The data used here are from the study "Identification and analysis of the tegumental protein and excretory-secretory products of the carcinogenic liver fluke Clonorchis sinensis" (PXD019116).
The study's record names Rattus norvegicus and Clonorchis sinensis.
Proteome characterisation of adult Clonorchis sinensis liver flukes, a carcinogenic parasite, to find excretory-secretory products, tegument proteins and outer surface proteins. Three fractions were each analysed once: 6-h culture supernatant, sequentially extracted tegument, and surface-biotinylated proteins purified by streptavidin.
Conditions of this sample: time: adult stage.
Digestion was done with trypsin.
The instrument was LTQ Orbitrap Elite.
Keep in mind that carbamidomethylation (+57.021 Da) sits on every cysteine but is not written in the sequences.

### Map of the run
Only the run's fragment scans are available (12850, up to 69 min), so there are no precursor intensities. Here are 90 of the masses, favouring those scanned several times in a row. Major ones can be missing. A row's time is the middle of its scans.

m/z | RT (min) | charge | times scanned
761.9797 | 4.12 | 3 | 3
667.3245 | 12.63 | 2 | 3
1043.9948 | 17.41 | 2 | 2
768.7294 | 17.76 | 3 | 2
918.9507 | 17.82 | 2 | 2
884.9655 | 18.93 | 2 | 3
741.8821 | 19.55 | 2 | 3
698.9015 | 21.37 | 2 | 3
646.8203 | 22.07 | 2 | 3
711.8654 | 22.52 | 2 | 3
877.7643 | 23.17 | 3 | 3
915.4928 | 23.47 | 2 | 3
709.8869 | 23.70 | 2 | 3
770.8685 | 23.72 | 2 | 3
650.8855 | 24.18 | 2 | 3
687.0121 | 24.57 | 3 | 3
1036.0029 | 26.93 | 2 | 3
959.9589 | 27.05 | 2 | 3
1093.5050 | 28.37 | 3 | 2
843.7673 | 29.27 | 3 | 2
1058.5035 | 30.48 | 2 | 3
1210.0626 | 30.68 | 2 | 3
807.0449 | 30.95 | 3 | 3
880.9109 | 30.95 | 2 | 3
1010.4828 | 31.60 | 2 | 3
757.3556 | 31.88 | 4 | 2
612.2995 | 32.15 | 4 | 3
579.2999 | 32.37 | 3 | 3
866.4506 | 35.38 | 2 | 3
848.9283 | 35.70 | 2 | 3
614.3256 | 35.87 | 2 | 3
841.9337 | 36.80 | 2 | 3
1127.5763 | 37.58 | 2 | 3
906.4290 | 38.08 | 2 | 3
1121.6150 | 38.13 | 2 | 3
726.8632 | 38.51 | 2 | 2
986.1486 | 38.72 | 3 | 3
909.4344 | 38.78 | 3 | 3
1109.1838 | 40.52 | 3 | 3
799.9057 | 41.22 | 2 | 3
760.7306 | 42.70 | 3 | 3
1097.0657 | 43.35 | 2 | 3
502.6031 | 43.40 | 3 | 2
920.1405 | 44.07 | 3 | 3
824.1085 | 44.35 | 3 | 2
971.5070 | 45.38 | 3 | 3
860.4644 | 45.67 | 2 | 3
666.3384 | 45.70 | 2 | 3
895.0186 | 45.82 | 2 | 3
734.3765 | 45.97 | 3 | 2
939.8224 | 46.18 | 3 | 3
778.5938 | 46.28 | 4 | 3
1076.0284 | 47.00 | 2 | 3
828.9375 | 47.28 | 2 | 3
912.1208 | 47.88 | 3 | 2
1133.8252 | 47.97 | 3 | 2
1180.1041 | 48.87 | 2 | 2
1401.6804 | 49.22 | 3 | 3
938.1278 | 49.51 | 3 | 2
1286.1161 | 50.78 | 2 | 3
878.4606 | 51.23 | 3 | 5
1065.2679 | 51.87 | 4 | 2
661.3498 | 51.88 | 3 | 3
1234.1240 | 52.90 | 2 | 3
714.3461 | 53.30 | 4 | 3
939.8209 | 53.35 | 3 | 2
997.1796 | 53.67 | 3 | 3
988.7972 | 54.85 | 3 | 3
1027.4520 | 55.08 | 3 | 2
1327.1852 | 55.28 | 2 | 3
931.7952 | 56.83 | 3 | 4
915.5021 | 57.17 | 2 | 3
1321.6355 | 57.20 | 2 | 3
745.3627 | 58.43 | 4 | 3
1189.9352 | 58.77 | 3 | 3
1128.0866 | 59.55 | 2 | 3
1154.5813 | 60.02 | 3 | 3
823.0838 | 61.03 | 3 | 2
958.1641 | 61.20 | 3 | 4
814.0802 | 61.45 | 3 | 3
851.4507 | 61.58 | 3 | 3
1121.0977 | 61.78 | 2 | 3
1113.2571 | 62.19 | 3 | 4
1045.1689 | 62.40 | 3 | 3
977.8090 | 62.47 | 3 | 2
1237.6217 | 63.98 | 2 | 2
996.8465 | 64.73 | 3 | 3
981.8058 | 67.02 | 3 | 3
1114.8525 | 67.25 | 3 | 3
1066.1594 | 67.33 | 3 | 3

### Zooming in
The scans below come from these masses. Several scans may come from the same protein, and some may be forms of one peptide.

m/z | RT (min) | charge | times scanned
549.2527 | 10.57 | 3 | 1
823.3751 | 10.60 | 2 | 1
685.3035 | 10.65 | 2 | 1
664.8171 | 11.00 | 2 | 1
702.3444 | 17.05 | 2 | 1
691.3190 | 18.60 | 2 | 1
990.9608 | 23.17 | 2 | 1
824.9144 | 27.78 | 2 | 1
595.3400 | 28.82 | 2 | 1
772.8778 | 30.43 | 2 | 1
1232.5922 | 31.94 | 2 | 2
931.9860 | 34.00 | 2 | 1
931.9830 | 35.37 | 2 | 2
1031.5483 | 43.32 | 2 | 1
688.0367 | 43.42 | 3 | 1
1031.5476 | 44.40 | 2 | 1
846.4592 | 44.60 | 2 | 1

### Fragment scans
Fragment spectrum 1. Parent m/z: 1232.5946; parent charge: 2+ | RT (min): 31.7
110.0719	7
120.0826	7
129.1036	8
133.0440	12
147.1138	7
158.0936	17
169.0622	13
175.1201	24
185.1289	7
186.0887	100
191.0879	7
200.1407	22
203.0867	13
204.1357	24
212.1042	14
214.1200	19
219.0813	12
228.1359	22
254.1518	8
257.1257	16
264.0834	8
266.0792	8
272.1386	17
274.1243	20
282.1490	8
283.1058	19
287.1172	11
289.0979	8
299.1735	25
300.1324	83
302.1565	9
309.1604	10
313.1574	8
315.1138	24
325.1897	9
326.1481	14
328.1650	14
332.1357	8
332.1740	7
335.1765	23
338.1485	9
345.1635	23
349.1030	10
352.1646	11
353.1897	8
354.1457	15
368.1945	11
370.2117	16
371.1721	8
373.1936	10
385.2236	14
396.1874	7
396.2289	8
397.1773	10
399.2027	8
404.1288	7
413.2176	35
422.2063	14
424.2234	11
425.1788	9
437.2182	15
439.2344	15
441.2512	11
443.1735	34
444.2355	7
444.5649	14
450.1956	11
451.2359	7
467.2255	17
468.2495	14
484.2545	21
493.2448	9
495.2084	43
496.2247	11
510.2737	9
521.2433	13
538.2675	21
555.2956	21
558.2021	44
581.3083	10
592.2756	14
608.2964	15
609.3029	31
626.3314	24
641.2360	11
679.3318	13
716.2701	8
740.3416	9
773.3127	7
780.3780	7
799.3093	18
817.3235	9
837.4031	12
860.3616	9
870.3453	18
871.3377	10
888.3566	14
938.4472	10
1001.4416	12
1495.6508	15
Fragment ions: 186.0887 (b2); 300.1324 (b3); 558.2021 (int. PGCQD); 495.2084 (y4); 413.2176 (b4); 443.1735 (int. PGCQ); 609.3029 (b7-NH3); 299.1735 (int. ANI); 204.1357 (y2); 626.3314 (b7); 315.1138 (int. PGC); 345.1635 (int. AIC); 335.1765 (y3); 538.2675 (b6-NH3); 484.2545 (b5); 555.2956 (b6); 274.1243 (int. AAM); 283.1058 (b3-NH3); 214.1200 (int. AAA); 467.2255 (b5-NH3); 272.1386 (a3); 158.0936 (a2); 370.2117 (int. ANIA); 1495.6508 (y14); 608.2964 (y5); 385.2236 (a4); 679.3318 (y6); 169.0622 (b2-NH3); 837.4031 (y8); 133.0440 (imm. C(cam)); 373.1936 (int. AAMV); 349.1030 (int. CMG); 938.4472 (y9); 302.1565 (int. AMV); 740.3416 (b8-NH3); 129.1036 (y1-H2O); 147.1138 (y1); 396.1874 (b4-NH3); 780.3780 (y7); 404.1288 (int. CQD)
Candidates, best first:
- NANIAAAMVLPGCQDTGTAICMGK (99%)
Protein: fumarate hydratase (CLF_101230, H2KP23)

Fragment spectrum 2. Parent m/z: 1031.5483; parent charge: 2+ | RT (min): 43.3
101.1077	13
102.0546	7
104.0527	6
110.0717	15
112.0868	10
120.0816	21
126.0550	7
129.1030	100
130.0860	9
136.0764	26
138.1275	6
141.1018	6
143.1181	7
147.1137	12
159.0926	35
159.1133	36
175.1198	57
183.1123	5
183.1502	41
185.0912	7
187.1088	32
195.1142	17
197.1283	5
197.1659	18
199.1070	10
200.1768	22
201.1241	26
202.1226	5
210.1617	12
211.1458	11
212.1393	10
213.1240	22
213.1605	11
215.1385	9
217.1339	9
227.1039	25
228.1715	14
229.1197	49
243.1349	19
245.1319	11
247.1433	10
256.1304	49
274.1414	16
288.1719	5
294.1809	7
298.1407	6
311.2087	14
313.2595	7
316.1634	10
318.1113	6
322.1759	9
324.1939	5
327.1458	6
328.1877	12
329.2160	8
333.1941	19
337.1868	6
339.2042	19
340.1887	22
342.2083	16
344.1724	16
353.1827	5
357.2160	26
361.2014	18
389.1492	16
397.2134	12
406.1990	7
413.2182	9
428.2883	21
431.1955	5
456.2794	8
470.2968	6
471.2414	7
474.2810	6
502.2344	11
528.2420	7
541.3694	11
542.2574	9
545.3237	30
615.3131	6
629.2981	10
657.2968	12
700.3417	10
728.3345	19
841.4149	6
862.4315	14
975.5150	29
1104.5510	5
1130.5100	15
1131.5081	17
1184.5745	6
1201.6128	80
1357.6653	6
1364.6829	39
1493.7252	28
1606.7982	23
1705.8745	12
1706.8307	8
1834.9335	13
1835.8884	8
Fragment ions: 1201.6128 (y10); 175.1198 (y1); 1364.6829 (y11); 159.0926 (imm. W); 545.3237 (y4); 975.5150 (y8); 1493.7252 (y12); 357.2160 (b3); 136.0764 (imm. Y); 1606.7982 (y13); 200.1768 (a2); 340.1887 (b3-NH3); 428.2883 (a4); 339.2042 (b3-H2O); 361.2014 (y2); 389.1492 (int. GMEA); 344.1724 (y2-NH3); 862.4315 (y7); 228.1715 (b2); 101.1077 (a1); 1834.9335 (y15); 397.2134 (int. PELG); 657.2968 (int. PELGME); 210.1617 (b2-H2O); 328.1877 (int. VEV); 1705.8745 (y14); 211.1458 (b2-NH3); 112.0868 (imm. R-NH3); 329.2160 (a3); 456.2794 (b4); 102.0546 (imm. E); 406.1990 (int. LEY); 474.2810 (y3); 104.0527 (imm. M); 1184.5745 (y10-NH3); 1104.5510 (y9)
Candidates, best first:
- KVEVLEYPELGMEAIWR (99%)
Protein: fumarate hydratase (CLF_101230, H2KP23)

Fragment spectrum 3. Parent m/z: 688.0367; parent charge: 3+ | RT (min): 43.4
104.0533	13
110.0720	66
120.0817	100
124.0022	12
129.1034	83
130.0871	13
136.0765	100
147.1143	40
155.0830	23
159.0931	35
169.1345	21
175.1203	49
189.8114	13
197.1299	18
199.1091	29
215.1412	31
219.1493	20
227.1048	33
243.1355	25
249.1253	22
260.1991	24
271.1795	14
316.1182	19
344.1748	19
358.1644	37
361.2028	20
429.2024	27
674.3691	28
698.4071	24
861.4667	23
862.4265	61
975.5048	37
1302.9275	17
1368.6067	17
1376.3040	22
Same neutral mass as scan 2, at another charge and at about the same time. The peaks in common include that scan's y1, y2, y7 and y8.
Fragment ions: 136.0765 (imm. Y); 862.4265 (y7); 175.1203 (y1); 975.5048 (y8); 159.0931 (imm. W); 674.3691 (y5); 698.4071 (b6); 861.4667 (b7); 361.2028 (y2); 344.1748 (y2-NH3); 104.0533 (imm. M)
Candidates, best first:
- KVEVLEYPELGMEAIWR (90%)
Protein: fumarate hydratase (CLF_101230, H2KP23)

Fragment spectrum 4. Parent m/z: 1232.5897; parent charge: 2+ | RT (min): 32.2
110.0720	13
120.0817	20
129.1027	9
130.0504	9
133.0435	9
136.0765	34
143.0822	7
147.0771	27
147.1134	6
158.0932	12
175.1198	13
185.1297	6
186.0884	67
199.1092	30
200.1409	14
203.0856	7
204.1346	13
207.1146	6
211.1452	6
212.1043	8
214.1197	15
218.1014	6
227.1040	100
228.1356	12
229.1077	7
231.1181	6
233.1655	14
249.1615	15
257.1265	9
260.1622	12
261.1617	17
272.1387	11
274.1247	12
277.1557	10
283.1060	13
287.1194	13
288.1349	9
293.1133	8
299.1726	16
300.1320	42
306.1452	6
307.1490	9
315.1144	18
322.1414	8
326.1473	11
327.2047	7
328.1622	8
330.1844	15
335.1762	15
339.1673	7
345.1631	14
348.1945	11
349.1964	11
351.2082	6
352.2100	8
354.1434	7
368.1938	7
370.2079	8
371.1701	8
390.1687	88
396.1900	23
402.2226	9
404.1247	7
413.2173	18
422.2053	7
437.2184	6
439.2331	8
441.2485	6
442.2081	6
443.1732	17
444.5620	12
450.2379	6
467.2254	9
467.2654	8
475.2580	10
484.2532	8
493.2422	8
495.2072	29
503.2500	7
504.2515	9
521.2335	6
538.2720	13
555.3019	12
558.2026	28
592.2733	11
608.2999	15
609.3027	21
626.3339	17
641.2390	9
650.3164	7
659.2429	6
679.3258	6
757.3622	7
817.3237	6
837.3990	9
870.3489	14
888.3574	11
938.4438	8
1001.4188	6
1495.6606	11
The same precursor as scan 1 and at about the same time. Shared peaks include that scan's y2, y3, y4, y5, y6, y8, y9 and y14.
Fragment ions: 186.0884 (b2); 300.1320 (b3); 495.2072 (y4); 558.2026 (int. PGCQD); 396.1900 (b4-NH3); 609.3027 (b7-NH3); 315.1144 (int. PGC); 413.2173 (b4); 443.1732 (int. PGCQ); 626.3339 (b7); 299.1726 (int. ANI); 335.1762 (y3); 608.2999 (y5); 214.1197 (int. AAA); 345.1631 (int. AIC); 538.2720 (b6-NH3); 283.1060 (b3-NH3); 204.1346 (y2); 158.0932 (a2); 274.1247 (int. AAM); 1495.6606 (y14); 272.1387 (a3); 129.1027 (y1-H2O); 133.0435 (imm. C(cam)); 837.3990 (y8); 467.2254 (b5-NH3); 484.2532 (b5); 938.4438 (y9); 370.2079 (int. ANIA); 327.2047 (int. IAAA); 404.1247 (int. CQD); 757.3622 (b8); 147.1134 (y1); 679.3258 (y6)
Candidates, best first:
- NANIAAAMVLPGCQDTGTAICMGK (99%)
Protein: fumarate hydratase (CLF_101230, H2KP23)

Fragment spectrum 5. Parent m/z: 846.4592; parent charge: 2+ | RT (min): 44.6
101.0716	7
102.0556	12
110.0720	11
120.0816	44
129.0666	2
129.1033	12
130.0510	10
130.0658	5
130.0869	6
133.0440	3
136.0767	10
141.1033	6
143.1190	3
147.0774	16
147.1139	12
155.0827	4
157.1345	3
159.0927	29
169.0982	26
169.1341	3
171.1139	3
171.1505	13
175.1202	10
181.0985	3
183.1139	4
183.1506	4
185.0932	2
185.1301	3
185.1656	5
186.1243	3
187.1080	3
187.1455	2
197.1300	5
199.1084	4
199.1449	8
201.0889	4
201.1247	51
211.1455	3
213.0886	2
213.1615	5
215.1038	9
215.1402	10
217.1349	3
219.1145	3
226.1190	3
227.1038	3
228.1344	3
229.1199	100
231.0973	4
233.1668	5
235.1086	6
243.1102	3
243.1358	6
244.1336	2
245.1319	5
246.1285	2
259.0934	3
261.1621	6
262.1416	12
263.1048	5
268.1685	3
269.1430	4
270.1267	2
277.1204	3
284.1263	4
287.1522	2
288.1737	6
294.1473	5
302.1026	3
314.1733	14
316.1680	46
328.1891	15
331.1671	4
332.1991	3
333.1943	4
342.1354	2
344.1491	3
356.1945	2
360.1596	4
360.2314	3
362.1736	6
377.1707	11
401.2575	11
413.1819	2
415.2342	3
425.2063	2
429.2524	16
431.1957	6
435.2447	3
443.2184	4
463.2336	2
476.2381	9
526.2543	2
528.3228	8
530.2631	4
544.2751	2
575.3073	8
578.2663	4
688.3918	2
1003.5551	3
Fragment ions: 229.1199 (b2); 201.1247 (a2); 316.1680 (int. FPA); 120.0816 (imm. F); 429.2524 (int. PAFI); 328.1891 (b3); 314.1733 (int. VVD); 262.1416 (y2); 102.0556 (imm. E); 147.1139 (y1); 129.1033 (y1-H2O); 377.1707 (y3); 476.2381 (y4); 575.3073 (y5); 528.3228 (int. PAFIV); 130.0869 (y1-NH3); 431.1957 (int. DFPA); 362.1736 (int. VDF); 360.1596 (int. DFP); 443.2184 (int. EVVD); 1003.5551 (y9); 332.1991 (int. AFI); 360.2314 (int. FIV); 244.1336 (y2-H2O); 463.2336 (int. FPAF); 688.3918 (y6)
Candidates, best first:
- VEVVDFPAFIVVDDK (99%)
Protein: fumarate hydratase (CLF_101230, H2KP23)

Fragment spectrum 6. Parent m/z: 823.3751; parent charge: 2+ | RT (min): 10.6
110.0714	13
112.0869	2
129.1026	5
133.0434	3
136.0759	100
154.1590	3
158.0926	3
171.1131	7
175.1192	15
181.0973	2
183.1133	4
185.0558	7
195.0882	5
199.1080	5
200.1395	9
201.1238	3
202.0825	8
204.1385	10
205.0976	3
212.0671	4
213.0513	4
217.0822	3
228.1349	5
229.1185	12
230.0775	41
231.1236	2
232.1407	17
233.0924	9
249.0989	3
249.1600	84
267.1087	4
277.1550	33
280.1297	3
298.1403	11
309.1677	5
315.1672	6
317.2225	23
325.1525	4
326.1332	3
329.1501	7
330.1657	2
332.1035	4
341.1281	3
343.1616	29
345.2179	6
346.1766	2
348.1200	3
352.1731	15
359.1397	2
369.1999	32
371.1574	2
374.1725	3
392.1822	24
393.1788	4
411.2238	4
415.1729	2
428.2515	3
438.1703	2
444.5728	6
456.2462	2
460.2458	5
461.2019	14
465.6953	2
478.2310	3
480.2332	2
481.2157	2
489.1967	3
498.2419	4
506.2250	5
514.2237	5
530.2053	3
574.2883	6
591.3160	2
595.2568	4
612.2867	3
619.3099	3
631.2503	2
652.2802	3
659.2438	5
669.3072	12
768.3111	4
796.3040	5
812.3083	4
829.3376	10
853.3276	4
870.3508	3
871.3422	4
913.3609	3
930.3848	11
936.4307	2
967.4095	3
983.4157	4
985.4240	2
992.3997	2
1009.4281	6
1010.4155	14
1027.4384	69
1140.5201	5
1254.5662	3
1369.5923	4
Fragment ions: 136.0759 (imm. Y); 249.1600 (a2); 1027.4384 (y9); 230.0775 (int. DN); 277.1550 (b2); 369.1999 (y3); 343.1616 (int. LDN); 392.1822 (b3); 232.1407 (y2); 352.1731 (y3-NH3); 175.1192 (y1); 1010.4155 (y9-NH3); 110.0714 (imm. H); 669.3072 (y6); 229.1185 (int. LD); 930.3848 (y8); 829.3376 (y7); 200.1395 (int. NL-CO); 202.0825 (int. DN-CO); 171.1131 (int. PT-CO); 1009.4281 (y9-H2O); 506.2250 (b4); 228.1349 (int. NL); 1140.5201 (y10); 659.2438 (int. PTCGNE); 199.1080 (int. PT); 514.2237 (y9++); 195.0882 (int. HG); 498.2419 (y4); 1369.5923 (y12); 595.2568 (y5-NH3); 332.1035 (int. CGN); 267.1087 (int. EH); 812.3083 (y7-NH3); 341.1281 (int. PTC-H2O); 913.3609 (y8-NH3); 1254.5662 (y11); 249.0989 (int. EH-H2O); 201.1238 (int. LD-CO); 612.2867 (y5); 478.2310 (a4); 652.2802 (y6-NH3); 619.3099 (b5); 489.1967 (b4-NH3); 530.2053 (int. PTCGN); 374.1725 (b3-H2O); 158.0926 (y1-NH3); 133.0434 (imm. C(cam)); 181.0973 (int. PT-H2O); 438.1703 (int. GNEH); 359.1397 (int. PTC); 112.0869 (imm. R-NH3); 456.2462 (int. LDNL); 415.1729 (y7++); 591.3160 (a5); 465.6953 (y8++); 481.2157 (y4-NH3); 480.2332 (y4-H2O)
Candidates, best first:
- YLDNLPTCGNEHGR (99%)
Protein: fumarate hydratase (CLF_101230, H2KP23)

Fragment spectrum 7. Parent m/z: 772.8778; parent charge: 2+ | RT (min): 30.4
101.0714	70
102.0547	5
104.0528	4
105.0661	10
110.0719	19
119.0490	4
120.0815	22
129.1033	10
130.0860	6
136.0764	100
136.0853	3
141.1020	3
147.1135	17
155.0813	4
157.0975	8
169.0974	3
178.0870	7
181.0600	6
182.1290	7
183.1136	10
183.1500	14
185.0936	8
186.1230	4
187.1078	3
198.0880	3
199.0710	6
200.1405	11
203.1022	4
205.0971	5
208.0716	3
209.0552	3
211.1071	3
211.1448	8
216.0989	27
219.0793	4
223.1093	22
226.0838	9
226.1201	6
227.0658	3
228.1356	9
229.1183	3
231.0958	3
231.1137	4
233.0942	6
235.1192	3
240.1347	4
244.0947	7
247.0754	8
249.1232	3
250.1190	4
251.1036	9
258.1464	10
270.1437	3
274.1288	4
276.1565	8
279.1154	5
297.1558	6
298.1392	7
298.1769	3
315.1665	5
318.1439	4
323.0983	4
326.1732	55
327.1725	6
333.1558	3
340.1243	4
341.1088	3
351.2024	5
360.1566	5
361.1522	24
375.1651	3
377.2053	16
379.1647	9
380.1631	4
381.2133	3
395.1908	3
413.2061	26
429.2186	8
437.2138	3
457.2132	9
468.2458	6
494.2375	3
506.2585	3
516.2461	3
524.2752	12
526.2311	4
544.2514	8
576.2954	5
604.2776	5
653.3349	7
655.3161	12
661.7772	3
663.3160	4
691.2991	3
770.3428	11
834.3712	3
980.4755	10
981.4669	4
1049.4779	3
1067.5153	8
Fragment ions: 136.0764 (imm. Y); 101.0714 (imm. Q); 326.1732 (int. PID); 413.2061 (int. SPID); 361.1522 (b3-H2O); 223.1093 (a2); 120.0815 (imm. F); 147.1135 (y1); 377.2053 (y3); 524.2752 (y4); 655.3161 (y5); 770.3428 (y6); 129.1033 (y1-H2O); 980.4755 (y8); 258.1464 (y2-H2O); 457.2132 (int. PIDM); 251.1036 (b2); 379.1647 (b3); 1067.5153 (y9); 276.1565 (y2); 233.0942 (b2-H2O); 130.0860 (y1-NH3); 297.1558 (int. SQV-H2O); 315.1665 (int. SQV); 102.0547 (imm. E); 104.0528 (imm. M); 380.1631 (int. MFT); 506.2585 (y4-H2O); 298.1769 (int. SPI)
Candidates, best first:
- YSQVSPIDMFTEK (99%)
Protein: fumarate hydratase (CLF_101230, H2KP23)

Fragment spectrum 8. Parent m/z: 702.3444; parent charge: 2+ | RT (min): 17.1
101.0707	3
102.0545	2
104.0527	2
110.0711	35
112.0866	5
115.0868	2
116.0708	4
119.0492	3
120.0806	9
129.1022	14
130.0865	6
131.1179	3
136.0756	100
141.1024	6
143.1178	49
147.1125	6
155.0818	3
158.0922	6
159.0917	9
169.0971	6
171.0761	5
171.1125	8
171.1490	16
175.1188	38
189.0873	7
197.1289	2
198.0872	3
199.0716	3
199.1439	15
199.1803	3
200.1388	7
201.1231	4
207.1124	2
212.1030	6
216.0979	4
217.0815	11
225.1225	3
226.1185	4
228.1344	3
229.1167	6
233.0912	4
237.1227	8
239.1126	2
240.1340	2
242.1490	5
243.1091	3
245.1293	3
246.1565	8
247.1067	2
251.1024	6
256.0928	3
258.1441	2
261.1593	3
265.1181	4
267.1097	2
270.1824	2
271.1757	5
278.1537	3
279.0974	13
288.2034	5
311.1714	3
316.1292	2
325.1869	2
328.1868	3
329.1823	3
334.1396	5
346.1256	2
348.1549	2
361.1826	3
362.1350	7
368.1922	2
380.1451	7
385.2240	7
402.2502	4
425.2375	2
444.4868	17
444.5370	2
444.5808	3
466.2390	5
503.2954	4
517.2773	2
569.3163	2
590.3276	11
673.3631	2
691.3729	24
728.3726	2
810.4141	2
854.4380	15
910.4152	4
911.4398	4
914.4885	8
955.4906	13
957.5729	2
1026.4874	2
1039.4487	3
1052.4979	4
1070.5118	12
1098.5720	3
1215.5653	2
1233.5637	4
Fragment ions: 136.0756 (imm. Y); 143.1178 (a2); 175.1188 (y1); 691.3729 (y6); 854.4380 (y7); 955.4906 (y8); 279.0974 (int. YD); 1070.5118 (y9); 217.0815 (int. DT); 590.3276 (y5); 171.1125 (b2); 237.1227 (int. TY-CO); 362.1350 (int. YDT-H2O); 189.0873 (int. TS); 385.2240 (y3-NH3); 200.1388 (int. NL-CO); 380.1451 (int. YDT); 158.0922 (y1-NH3); 251.1024 (int. YD-CO); 271.1757 (y2-NH3); 288.2034 (y2); 171.0761 (int. TS-H2O); 112.0866 (imm. R-NH3); 503.2954 (y4); 1052.4979 (y9-H2O); 216.0979 (int. TN); 1233.5637 (y10); 265.1181 (int. TY); 402.2502 (y3); 199.0716 (int. DT-H2O); 311.1714 (int. TNL-H2O); 198.0872 (int. TN-H2O); 228.1344 (int. NL); 329.1823 (int. TNL); 247.1067 (int. TY-H2O); 1215.5653 (y10-H2O); 673.3631 (y6-H2O)
Candidates, best first:
- GIYDTYTSTNLR (99%)
Protein: fumarate hydratase (CLF_101230, H2KP23)

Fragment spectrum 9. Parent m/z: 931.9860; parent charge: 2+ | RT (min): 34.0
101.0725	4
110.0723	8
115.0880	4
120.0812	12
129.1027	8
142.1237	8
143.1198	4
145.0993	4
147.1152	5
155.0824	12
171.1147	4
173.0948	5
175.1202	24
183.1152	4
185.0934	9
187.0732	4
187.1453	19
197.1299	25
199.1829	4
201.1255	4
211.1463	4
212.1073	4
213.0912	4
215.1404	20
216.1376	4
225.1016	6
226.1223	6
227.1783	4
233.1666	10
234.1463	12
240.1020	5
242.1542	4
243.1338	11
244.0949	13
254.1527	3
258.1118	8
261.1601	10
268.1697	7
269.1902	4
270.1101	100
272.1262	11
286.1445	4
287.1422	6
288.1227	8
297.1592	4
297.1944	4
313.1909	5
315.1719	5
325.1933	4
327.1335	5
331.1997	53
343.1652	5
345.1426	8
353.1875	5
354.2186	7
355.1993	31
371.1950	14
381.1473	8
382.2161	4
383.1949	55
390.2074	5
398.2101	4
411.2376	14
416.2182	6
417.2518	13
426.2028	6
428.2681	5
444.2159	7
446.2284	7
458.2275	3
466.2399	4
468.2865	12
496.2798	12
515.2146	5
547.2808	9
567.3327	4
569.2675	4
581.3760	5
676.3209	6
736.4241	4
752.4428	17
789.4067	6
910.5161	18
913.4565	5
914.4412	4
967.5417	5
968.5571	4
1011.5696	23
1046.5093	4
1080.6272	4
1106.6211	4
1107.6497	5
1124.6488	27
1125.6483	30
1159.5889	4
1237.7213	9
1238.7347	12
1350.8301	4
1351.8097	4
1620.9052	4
Fragment ions: 270.1101 (int. TAD-H2O); 383.1949 (b4-H2O); 331.1997 (y3); 197.1299 (b2-H2O); 215.1404 (b2); 187.1453 (a2); 371.1950 (int. LEQ); 417.2518 (int. GVFL); 244.0949 (int. ADG); 234.1463 (y2); 120.0812 (imm. F); 272.1262 (int. DGV); 547.2808 (y5); 345.1426 (int. TADG); 129.1027 (y1-H2O); 288.1227 (int. TAD); 446.2284 (y4); 268.1697 (b3-H2O); 789.4067 (y7); 676.3209 (y6); 147.1152 (y1); 390.2074 (int. FLE); 313.1909 (y3-H2O); 343.1652 (int. ADGV); 353.1875 (int. LEQ-H2O); 1046.5093 (y9); 1159.5889 (y10); 216.1376 (y2-H2O); 101.0725 (imm. Q); 458.2275 (b5)
Candidates, best first:
- ITADGVFLEQLETDPSK (99%)
Protein: fumarate hydratase (CLF_101230, H2KP23)

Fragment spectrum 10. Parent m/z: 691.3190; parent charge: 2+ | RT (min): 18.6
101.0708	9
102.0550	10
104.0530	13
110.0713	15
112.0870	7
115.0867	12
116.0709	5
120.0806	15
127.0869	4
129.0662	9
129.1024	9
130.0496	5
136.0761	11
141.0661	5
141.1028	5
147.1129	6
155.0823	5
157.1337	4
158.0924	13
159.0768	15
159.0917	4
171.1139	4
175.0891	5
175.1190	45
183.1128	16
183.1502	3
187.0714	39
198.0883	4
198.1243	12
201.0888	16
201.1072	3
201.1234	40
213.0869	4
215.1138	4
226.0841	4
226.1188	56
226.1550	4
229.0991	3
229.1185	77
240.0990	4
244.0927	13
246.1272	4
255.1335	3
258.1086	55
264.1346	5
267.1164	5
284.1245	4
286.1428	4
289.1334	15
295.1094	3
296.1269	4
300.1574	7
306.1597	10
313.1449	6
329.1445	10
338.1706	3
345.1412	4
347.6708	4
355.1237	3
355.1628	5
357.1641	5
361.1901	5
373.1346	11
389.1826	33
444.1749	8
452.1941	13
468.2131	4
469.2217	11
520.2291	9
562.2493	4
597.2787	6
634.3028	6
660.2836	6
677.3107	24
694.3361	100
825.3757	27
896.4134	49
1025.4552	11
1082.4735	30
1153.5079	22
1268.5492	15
Fragment ions: 694.3361 (y5); 229.1185 (b2); 226.1188 (int. PQ); 258.1086 (int. AGE); 896.4134 (y7); 175.1190 (y1); 201.1234 (a2); 187.0714 (int. DA); 389.1826 (int. PQY); 1082.4735 (y9); 825.3757 (y6); 677.3107 (y5-NH3); 1153.5079 (y10); 201.0888 (int. EA); 159.0768 (int. DA-CO); 289.1334 (y2-NH3); 1268.5492 (y11); 158.0924 (y1-NH3); 244.0927 (int. DAG); 104.0530 (imm. M); 452.1941 (y3-NH3); 198.1243 (int. PQ-CO); 136.0761 (imm. Y); 1025.4552 (y8); 469.2217 (y3); 373.1346 (int. DAGE); 102.0550 (imm. E); 329.1445 (int. AGEA); 306.1597 (y2); 101.0708 (imm. Q); 129.0662 (int. AG); 300.1574 (b3); 112.0870 (imm. R-NH3); 597.2787 (y4); 267.1164 (int. YM-CO); 468.2131 (b5-H2O); 240.0990 (int. AGE-H2O); 295.1094 (int. YM); 229.0991 (int. MP); 201.1072 (int. MP-CO)
Candidates, best first:
- LDAGEAMPQYMR (99%)
Protein: fumarate hydratase (CLF_101230, H2KP23)

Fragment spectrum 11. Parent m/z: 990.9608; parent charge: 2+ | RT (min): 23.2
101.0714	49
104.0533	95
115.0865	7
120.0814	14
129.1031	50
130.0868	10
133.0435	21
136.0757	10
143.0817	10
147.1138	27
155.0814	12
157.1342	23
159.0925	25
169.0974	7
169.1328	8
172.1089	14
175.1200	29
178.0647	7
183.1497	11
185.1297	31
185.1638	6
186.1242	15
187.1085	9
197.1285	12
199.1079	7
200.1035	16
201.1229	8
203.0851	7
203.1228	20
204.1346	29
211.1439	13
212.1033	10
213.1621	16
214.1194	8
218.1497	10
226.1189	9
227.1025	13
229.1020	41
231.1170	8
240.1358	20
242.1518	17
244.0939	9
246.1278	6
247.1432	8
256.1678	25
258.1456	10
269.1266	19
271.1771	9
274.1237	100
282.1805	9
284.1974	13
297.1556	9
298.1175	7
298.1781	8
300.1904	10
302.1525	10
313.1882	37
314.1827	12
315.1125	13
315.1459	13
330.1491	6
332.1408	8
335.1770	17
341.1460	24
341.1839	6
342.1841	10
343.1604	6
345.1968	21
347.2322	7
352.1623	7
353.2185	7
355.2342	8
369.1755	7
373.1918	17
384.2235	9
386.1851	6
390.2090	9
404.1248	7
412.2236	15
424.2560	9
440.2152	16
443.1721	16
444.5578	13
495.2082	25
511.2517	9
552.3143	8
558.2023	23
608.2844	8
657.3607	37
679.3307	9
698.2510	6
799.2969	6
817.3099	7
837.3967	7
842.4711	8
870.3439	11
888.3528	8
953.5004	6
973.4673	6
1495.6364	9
Against scan 4, the neutral mass is about 483.26 Da lighter. The peaks in common include that scan's y1, y2, y3, y4, y6, y8 and y14. Shifted by that mass: that scan's b7 to 143.0817 (b2 here).
Fragment ions: 274.1237 (b3); 104.0533 (imm. M); 129.1031 (y1-H2O); 101.0714 (imm. Q); 204.1346 (y2); 147.1138 (y1); 495.2082 (y4); 558.2023 (int. PGCQD); 345.1968 (a4); 133.0435 (imm. C(cam)); 335.1770 (y3); 373.1918 (b4); 443.1721 (int. PGCQ); 186.1242 (y2-H2O); 315.1125 (int. PGC); 143.0817 (b2); 130.0868 (y1-NH3); 302.1525 (int. AMV); 187.1085 (y2-NH3); 679.3307 (y6); 1495.6364 (y14); 608.2844 (y5); 837.3967 (y8); 115.0865 (a2); 404.1248 (int. CQD); 246.1278 (a3)
Candidates, best first:
- AAMVLPGCQDTGTAICMGK (99%)
Protein: fumarate hydratase (CLF_101230, H2KP23)

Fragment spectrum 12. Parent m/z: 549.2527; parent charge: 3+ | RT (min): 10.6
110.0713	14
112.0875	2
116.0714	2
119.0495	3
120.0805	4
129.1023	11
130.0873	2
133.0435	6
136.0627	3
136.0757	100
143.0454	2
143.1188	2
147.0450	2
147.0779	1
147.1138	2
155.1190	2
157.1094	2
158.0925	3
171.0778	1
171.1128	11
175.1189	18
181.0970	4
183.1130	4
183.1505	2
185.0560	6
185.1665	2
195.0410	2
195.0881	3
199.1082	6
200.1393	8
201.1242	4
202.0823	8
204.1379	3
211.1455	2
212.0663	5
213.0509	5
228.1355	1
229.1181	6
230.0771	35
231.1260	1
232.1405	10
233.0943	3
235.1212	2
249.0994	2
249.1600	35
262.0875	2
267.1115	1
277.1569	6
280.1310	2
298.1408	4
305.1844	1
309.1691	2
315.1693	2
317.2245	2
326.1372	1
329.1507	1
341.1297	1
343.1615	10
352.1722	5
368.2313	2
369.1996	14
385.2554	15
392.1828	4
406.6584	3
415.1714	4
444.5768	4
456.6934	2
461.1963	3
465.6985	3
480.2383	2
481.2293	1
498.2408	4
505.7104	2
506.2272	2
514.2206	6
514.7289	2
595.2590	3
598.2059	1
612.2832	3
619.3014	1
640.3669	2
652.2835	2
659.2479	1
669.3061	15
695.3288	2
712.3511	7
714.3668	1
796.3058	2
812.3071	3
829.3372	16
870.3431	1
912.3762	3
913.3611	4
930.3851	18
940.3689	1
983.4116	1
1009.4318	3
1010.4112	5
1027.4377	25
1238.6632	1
The same neutral mass as scan 6, in a different charge state and at about the same time. The peaks in common include scan 6's y5, y6, y7, y7++, y8, y8++, y9 and y9++.
Fragment ions: 136.0757 (imm. Y); 249.1600 (a2); 230.0771 (int. DN); 1027.4377 (y9); 930.3851 (y8); 175.1189 (y1); 829.3372 (y7); 669.3061 (y6); 369.1996 (y3); 110.0713 (imm. H); 171.1128 (int. PT-CO); 343.1615 (int. LDN); 232.1405 (y2); 202.0823 (int. DN-CO); 200.1393 (int. NL-CO); 229.1181 (int. LD); 199.1082 (int. PT); 277.1569 (b2); 514.2206 (y9++); 133.0435 (imm. C(cam)); 352.1722 (y3-NH3); 1010.4112 (y9-NH3); 392.1828 (b3); 415.1714 (y7++); 201.1242 (int. LD-CO); 181.0970 (int. PT-H2O); 913.3611 (y8-NH3); 498.2408 (y4); 1009.4318 (y9-H2O); 195.0881 (int. HG); 812.3071 (y7-NH3); 612.2832 (y5); 465.6985 (y8++); 406.6584 (y7-NH3++); 158.0925 (y1-NH3); 595.2590 (y5-NH3); 912.3762 (y8-H2O); 183.1505 (int. LP-CO); 652.2835 (y6-NH3); 157.1094 (y1-H2O); 211.1455 (int. LP); 506.2272 (b4); 262.0875 (int. TC); 456.6934 (y8-H2O++); 112.0875 (imm. R-NH3); 505.7104 (y9-NH3++); 480.2383 (y4-H2O); 619.3014 (b5); 659.2479 (int. PTCGNE); 228.1355 (int. NL)
Candidates, best first:
- YLDNLPTCGNEHGR (99%)
Protein: fumarate hydratase (CLF_101230, H2KP23)

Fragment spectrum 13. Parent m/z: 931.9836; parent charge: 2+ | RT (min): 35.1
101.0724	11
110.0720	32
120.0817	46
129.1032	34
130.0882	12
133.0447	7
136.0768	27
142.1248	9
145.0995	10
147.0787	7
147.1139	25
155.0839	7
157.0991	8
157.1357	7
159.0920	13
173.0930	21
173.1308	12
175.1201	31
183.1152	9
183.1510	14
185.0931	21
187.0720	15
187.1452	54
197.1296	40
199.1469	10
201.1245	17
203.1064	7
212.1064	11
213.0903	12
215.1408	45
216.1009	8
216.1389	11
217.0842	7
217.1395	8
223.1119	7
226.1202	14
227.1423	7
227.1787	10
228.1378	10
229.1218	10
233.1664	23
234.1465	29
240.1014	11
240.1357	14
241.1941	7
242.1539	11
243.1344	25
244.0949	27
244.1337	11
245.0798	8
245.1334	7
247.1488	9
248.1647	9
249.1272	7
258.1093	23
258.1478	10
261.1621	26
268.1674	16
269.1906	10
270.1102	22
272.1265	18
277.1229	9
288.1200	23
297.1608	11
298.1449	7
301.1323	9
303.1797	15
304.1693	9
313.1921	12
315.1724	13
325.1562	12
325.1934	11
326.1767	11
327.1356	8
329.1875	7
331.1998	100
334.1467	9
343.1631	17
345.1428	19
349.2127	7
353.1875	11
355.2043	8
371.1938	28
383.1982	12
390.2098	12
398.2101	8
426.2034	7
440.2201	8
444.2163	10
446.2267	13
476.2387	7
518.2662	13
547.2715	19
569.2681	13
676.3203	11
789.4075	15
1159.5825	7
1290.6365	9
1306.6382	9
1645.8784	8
The same precursor as scan 9. The peaks in common include that scan's y1, y2, y3, y4, y5, y6, y7 and y10.
Fragment ions: 331.1998 (y3); 187.1452 (a2); 120.0817 (imm. F); 215.1408 (b2); 197.1296 (b2-H2O); 129.1032 (y1-H2O); 234.1465 (y2); 371.1938 (int. LEQ); 244.0949 (int. ADG); 147.1139 (y1); 288.1200 (int. TAD); 270.1102 (int. TAD-H2O); 345.1428 (int. TADG); 547.2715 (y5); 272.1265 (int. DGV); 343.1631 (int. ADGV); 268.1674 (b3-H2O); 789.4075 (y7); 446.2267 (y4); 518.2662 (int. FLEQ); 383.1982 (b4-H2O); 313.1921 (y3-H2O); 130.0882 (y1-NH3); 216.1389 (y2-H2O); 676.3203 (y6); 101.0724 (imm. Q); 304.1693 (int. GVF); 440.2201 (b5-H2O); 1159.5825 (y10)
Candidates, best first:
- ITADGVFLEQLETDPSK (99%)
Protein: fumarate hydratase (CLF_101230, H2KP23)

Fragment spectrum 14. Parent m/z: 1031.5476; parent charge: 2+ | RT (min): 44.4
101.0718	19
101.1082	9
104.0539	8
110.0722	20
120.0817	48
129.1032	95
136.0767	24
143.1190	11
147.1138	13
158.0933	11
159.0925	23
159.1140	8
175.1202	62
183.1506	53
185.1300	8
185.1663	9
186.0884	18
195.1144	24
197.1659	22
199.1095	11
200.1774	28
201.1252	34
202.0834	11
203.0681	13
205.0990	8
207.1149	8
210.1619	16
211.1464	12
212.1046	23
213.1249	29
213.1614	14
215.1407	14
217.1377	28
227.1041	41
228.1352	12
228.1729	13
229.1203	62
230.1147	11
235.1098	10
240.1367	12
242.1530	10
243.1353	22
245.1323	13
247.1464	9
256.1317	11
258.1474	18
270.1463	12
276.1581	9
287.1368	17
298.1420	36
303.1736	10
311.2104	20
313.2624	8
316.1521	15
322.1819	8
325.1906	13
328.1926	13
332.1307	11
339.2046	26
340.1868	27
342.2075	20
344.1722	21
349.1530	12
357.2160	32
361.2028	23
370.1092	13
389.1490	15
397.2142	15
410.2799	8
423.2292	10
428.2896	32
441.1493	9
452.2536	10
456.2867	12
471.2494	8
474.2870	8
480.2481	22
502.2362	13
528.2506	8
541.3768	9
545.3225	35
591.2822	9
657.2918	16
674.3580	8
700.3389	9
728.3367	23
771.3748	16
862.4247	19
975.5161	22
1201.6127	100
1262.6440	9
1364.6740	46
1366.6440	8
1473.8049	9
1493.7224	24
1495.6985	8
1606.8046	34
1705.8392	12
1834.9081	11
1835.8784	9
Same precursor as scan 2. The peaks in common include that scan's y4, y7, y8, y10, y11, y12, y13 and y15.
Fragment ions: 1201.6127 (y10); 175.1202 (y1); 1364.6740 (y11); 545.3225 (y4); 1606.8046 (y13); 428.2896 (a4); 357.2160 (b3); 200.1774 (a2); 340.1868 (b3-NH3); 339.2046 (b3-H2O); 1493.7224 (y12); 136.0767 (imm. Y); 159.0925 (imm. W); 361.2028 (y2); 975.5161 (y8); 344.1722 (y2-NH3); 342.2075 (int. EVL); 862.4247 (y7); 657.2918 (int. PELGME); 210.1619 (b2-H2O); 397.2142 (int. PELG); 389.1490 (int. GMEA); 228.1729 (b2); 456.2867 (b4); 211.1464 (b2-NH3); 158.0933 (y1-NH3); 1834.9081 (y15); 332.1307 (int. MEA); 101.1082 (a1); 528.2506 (int. PELGM); 471.2494 (b8-NH3++); 474.2870 (y3); 104.0539 (imm. M); 674.3580 (y5)
Candidates, best first:
- KVEVLEYPELGMEAIWR (99%)
Protein: fumarate hydratase (CLF_101230, H2KP23)

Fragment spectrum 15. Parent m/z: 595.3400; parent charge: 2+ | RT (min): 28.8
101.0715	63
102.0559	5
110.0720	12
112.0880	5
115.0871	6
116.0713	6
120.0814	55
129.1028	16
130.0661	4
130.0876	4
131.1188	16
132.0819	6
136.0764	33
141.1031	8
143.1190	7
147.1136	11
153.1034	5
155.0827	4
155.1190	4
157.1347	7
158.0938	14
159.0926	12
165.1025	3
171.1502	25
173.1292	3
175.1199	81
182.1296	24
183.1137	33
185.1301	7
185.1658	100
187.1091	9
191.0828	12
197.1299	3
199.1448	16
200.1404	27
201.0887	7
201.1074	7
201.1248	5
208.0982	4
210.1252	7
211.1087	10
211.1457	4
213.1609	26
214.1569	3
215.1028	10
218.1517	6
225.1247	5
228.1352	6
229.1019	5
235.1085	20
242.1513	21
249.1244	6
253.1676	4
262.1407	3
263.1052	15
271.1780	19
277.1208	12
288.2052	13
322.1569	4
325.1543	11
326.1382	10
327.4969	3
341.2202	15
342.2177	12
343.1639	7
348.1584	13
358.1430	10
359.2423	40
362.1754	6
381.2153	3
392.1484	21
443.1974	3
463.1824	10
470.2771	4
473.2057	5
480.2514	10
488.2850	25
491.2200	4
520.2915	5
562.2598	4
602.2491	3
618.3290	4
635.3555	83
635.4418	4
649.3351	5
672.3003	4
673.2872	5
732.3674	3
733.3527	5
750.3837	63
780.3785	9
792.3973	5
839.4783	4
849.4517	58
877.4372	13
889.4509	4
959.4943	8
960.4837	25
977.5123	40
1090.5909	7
Fragment ions: 185.1658 (a2); 635.3555 (y5); 175.1199 (y1); 101.0715 (imm. Q); 750.3837 (y6); 849.4517 (y7); 120.0814 (imm. F); 359.2423 (y3); 977.5123 (y8); 200.1404 (int. QV-CO); 213.1609 (b2); 488.2850 (y4); 960.4837 (y8-NH3); 392.1484 (int. DFE); 242.1513 (int. LQ); 235.1085 (int. DF-CO); 271.1780 (y2-NH3); 341.2202 (b3); 263.1052 (int. DF); 158.0938 (y1-NH3); 288.2052 (y2); 348.1584 (int. FEA); 277.1208 (int. FE); 342.2177 (y3-NH3); 480.2514 (y8-H2O++); 215.1028 (int. VD); 463.1824 (int. DFEA); 187.1091 (int. VD-CO); 959.4943 (y8-H2O); 1090.5909 (y9); 185.1301 (int. AL); 201.0887 (int. EA); 343.1639 (int. QVD); 157.1347 (int. AL-CO); 228.1352 (int. QV); 362.1754 (int. VDF); 249.1244 (int. FE-CO); 112.0880 (imm. R-NH3); 102.0559 (imm. E); 733.3527 (y6-NH3); 470.2771 (y4-H2O); 491.2200 (int. VDFE); 618.3290 (y5-NH3); 214.1569 (int. LQ-CO); 732.3674 (y6-H2O)
Candidates, best first:
- VLQVDFEALR (99%)
Protein: fumarate hydratase (CLF_101230, H2KP23)

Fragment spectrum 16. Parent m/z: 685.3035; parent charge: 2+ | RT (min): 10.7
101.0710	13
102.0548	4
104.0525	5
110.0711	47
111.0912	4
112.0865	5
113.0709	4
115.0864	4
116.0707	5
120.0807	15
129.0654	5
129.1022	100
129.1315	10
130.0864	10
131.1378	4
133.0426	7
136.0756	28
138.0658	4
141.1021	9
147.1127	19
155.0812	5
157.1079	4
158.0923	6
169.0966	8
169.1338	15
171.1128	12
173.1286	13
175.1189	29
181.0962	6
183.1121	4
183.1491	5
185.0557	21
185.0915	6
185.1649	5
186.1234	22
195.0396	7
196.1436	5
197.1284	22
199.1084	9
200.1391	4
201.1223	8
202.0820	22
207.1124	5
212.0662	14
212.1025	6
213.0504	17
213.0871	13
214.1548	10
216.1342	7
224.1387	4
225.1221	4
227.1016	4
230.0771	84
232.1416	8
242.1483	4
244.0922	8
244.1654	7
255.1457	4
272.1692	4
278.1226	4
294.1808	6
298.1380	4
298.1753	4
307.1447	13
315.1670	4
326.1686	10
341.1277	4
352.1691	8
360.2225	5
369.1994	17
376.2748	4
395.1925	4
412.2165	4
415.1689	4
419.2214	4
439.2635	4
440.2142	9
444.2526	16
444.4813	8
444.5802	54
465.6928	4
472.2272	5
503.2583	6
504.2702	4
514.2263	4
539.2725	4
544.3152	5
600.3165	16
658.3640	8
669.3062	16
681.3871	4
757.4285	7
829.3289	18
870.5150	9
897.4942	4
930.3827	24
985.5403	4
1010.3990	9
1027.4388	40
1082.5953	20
Compared with scan 6, this peptide measures about 276.14 Da lighter. The peaks in common include that scan's y3, y6, y7, y7++, y8, y8++, y9 and y9++. Shifted by that mass: that scan's b4 to 230.0771 (b2 here).
Fragment ions: 230.0771 (b2); 110.0711 (imm. H); 1027.4388 (y9); 175.1189 (y1); 930.3827 (y8); 202.0820 (a2); 829.3289 (y7); 369.1994 (y3); 213.0504 (b2-NH3); 669.3062 (y6); 212.0662 (b2-H2O); 440.2142 (b4); 1010.3990 (y9-NH3); 232.1416 (y2); 352.1691 (y3-NH3); 133.0426 (imm. C(cam)); 158.0923 (y1-NH3); 112.0865 (imm. R-NH3); 514.2263 (y9++); 412.2165 (a4); 415.1689 (y7++); 465.6928 (y8++); 315.1670 (a3); 157.1079 (y1-H2O); 102.0548 (imm. E)
Candidates, best first:
- DNLPTCGNEHGR (99%)
Protein: fumarate hydratase (CLF_101230, H2KP23)

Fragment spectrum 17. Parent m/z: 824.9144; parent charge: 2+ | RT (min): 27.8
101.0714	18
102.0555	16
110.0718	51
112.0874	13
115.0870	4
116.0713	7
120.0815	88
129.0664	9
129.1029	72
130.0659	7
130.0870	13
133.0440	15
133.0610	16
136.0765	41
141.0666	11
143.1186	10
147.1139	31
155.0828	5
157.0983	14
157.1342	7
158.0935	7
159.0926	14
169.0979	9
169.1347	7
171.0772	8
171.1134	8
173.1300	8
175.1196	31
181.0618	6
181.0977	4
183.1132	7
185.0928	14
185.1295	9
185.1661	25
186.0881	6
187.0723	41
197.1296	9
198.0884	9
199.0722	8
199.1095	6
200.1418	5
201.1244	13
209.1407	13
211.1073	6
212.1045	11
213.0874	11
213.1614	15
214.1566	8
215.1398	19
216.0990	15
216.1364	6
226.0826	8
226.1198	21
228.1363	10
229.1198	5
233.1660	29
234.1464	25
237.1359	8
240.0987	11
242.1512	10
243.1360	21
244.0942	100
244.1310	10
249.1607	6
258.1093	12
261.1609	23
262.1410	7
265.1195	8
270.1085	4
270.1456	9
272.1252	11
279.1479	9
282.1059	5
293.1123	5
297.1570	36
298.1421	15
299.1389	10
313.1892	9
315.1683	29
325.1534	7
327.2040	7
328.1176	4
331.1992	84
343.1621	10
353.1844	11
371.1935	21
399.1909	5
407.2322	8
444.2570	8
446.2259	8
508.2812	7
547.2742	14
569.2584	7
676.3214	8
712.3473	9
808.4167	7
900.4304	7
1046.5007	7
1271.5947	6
Compared with scan 13, the neutral mass is about 214.14 Da lighter. Recurring here: scan 13's y1, y2, y3, y4, y5 and y6.
Fragment ions: 244.0942 (b3); 120.0815 (imm. F); 331.1992 (y3); 129.1029 (y1-H2O); 187.0723 (b2); 147.1139 (y1); 315.1683 (a4); 234.1464 (y2); 371.1935 (int. LEQ); 101.0714 (imm. Q); 102.0555 (imm. E); 216.0990 (a3); 547.2742 (y5); 130.0870 (y1-NH3); 272.1252 (int. DGV); 353.1844 (int. LEQ-H2O); 343.1621 (b4); 313.1892 (y3-H2O); 446.2259 (y4); 226.0826 (b3-H2O); 676.3214 (y6); 1046.5007 (y9); 900.4304 (y8-NH3); 325.1534 (b4-H2O); 216.1364 (y2-H2O)
Candidates, best first:
- ADGVFLEQLETDPSK (99%)
Protein: fumarate hydratase (CLF_101230, H2KP23)

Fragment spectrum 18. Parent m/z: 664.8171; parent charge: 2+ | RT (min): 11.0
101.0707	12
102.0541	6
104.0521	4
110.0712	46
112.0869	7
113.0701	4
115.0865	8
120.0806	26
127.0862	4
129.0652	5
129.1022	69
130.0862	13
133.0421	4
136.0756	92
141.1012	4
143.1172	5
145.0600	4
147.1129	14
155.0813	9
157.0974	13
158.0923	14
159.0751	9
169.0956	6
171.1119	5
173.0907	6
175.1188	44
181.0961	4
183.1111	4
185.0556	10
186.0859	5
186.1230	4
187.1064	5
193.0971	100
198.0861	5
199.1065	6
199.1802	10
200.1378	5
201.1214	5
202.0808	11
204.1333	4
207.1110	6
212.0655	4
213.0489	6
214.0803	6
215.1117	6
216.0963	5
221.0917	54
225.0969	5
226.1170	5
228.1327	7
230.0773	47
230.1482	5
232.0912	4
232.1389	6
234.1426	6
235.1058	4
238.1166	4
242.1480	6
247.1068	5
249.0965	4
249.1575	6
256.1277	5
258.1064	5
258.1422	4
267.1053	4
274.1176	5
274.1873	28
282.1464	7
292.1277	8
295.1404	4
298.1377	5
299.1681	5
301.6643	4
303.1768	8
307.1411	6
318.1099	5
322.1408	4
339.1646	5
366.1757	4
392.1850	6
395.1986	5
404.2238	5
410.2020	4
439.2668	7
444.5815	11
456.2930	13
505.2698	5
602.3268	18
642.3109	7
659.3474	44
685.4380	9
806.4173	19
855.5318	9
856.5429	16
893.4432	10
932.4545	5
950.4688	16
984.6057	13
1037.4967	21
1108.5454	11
Fragment ions: 193.0971 (a2); 136.0756 (imm. Y); 221.0917 (b2); 659.3474 (y7); 175.1188 (y1); 120.0806 (imm. F); 1037.4967 (y11); 806.4173 (y8); 602.3268 (y6); 950.4688 (y10); 158.0923 (y1-NH3); 101.0707 (int. AG-CO); 1108.5454 (y12); 893.4432 (y9); 155.0813 (int. GP); 159.0751 (int. AS); 303.1768 (y3); 292.1277 (b3); 112.0869 (imm. R-NH3); 642.3109 (y7-NH3); 207.1110 (int. YA-CO); 232.1389 (y2); 173.0907 (int. TA); 199.1065 (int. PT); 214.0803 (int. SGS-H2O); 215.1117 (y2-NH3); 404.2238 (y4); 198.0861 (int. ASG-H2O); 274.1176 (b3-H2O); 216.0963 (int. ASG); 129.0652 (int. AG); 171.1119 (int. PT-CO); 932.4545 (y10-H2O); 256.1277 (int. GPT); 505.2698 (y5); 395.1986 (y8-NH3++); 322.1408 (int. YAS); 127.0862 (int. GP-CO); 235.1058 (int. YA); 238.1166 (int. GPT-H2O); 232.0912 (int. SGS); 181.0961 (int. PT-H2O); 145.0600 (int. SG)
Candidates, best first:
- GYASGSFGPTTAGR (99%)
Protein: fumarate hydratase (CLF_101230, H2KP23)

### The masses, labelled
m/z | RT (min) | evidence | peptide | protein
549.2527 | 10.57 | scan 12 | YLDNLPTCGNEHGR | fumarate hydratase (H2KP23)
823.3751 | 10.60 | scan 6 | YLDNLPTCGNEHGR | fumarate hydratase (H2KP23)
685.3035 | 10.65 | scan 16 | DNLPTCGNEHGR | fumarate hydratase (H2KP23)
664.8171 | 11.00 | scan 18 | GYASGSFGPTTAGR | fumarate hydratase (H2KP23)
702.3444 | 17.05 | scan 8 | GIYDTYTSTNLR | fumarate hydratase (H2KP23)
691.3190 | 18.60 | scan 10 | LDAGEAMPQYMR | fumarate hydratase (H2KP23)
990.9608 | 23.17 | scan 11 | AAMVLPGCQDTGTAICMGK | fumarate hydratase (H2KP23)
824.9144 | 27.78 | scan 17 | ADGVFLEQLETDPSK | fumarate hydratase (H2KP23)
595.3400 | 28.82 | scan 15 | VLQVDFEALR | fumarate hydratase (H2KP23)
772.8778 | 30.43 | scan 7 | YSQVSPIDMFTEK | fumarate hydratase (H2KP23)
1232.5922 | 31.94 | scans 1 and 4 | NANIAAAMVLPGCQDTGTAICMGK | fumarate hydratase (H2KP23)
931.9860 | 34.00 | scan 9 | ITADGVFLEQLETDPSK | fumarate hydratase (H2KP23)
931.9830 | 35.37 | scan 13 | ITADGVFLEQLETDPSK | fumarate hydratase (H2KP23)
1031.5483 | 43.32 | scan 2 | KVEVLEYPELGMEAIWR | fumarate hydratase (H2KP23)
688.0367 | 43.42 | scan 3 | KVEVLEYPELGMEAIWR | fumarate hydratase (H2KP23)
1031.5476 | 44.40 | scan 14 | KVEVLEYPELGMEAIWR | fumarate hydratase (H2KP23)
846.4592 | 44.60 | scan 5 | VEVVDFPAFIVVDDK | fumarate hydratase (H2KP23)

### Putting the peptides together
- Scans 1, 2, 3, 4, 5, 6, 7, 8, 9, 10, 11, 12, 13, 14, 15, 16, 17 and 18: 13 peptides of fumarate hydratase (CLF_101230, H2KP23). These scans cover residues 13-22, 67-90, 108-132, 226-239, 302-318, 378-389, 404-417 and 473-504 of its 769 residues.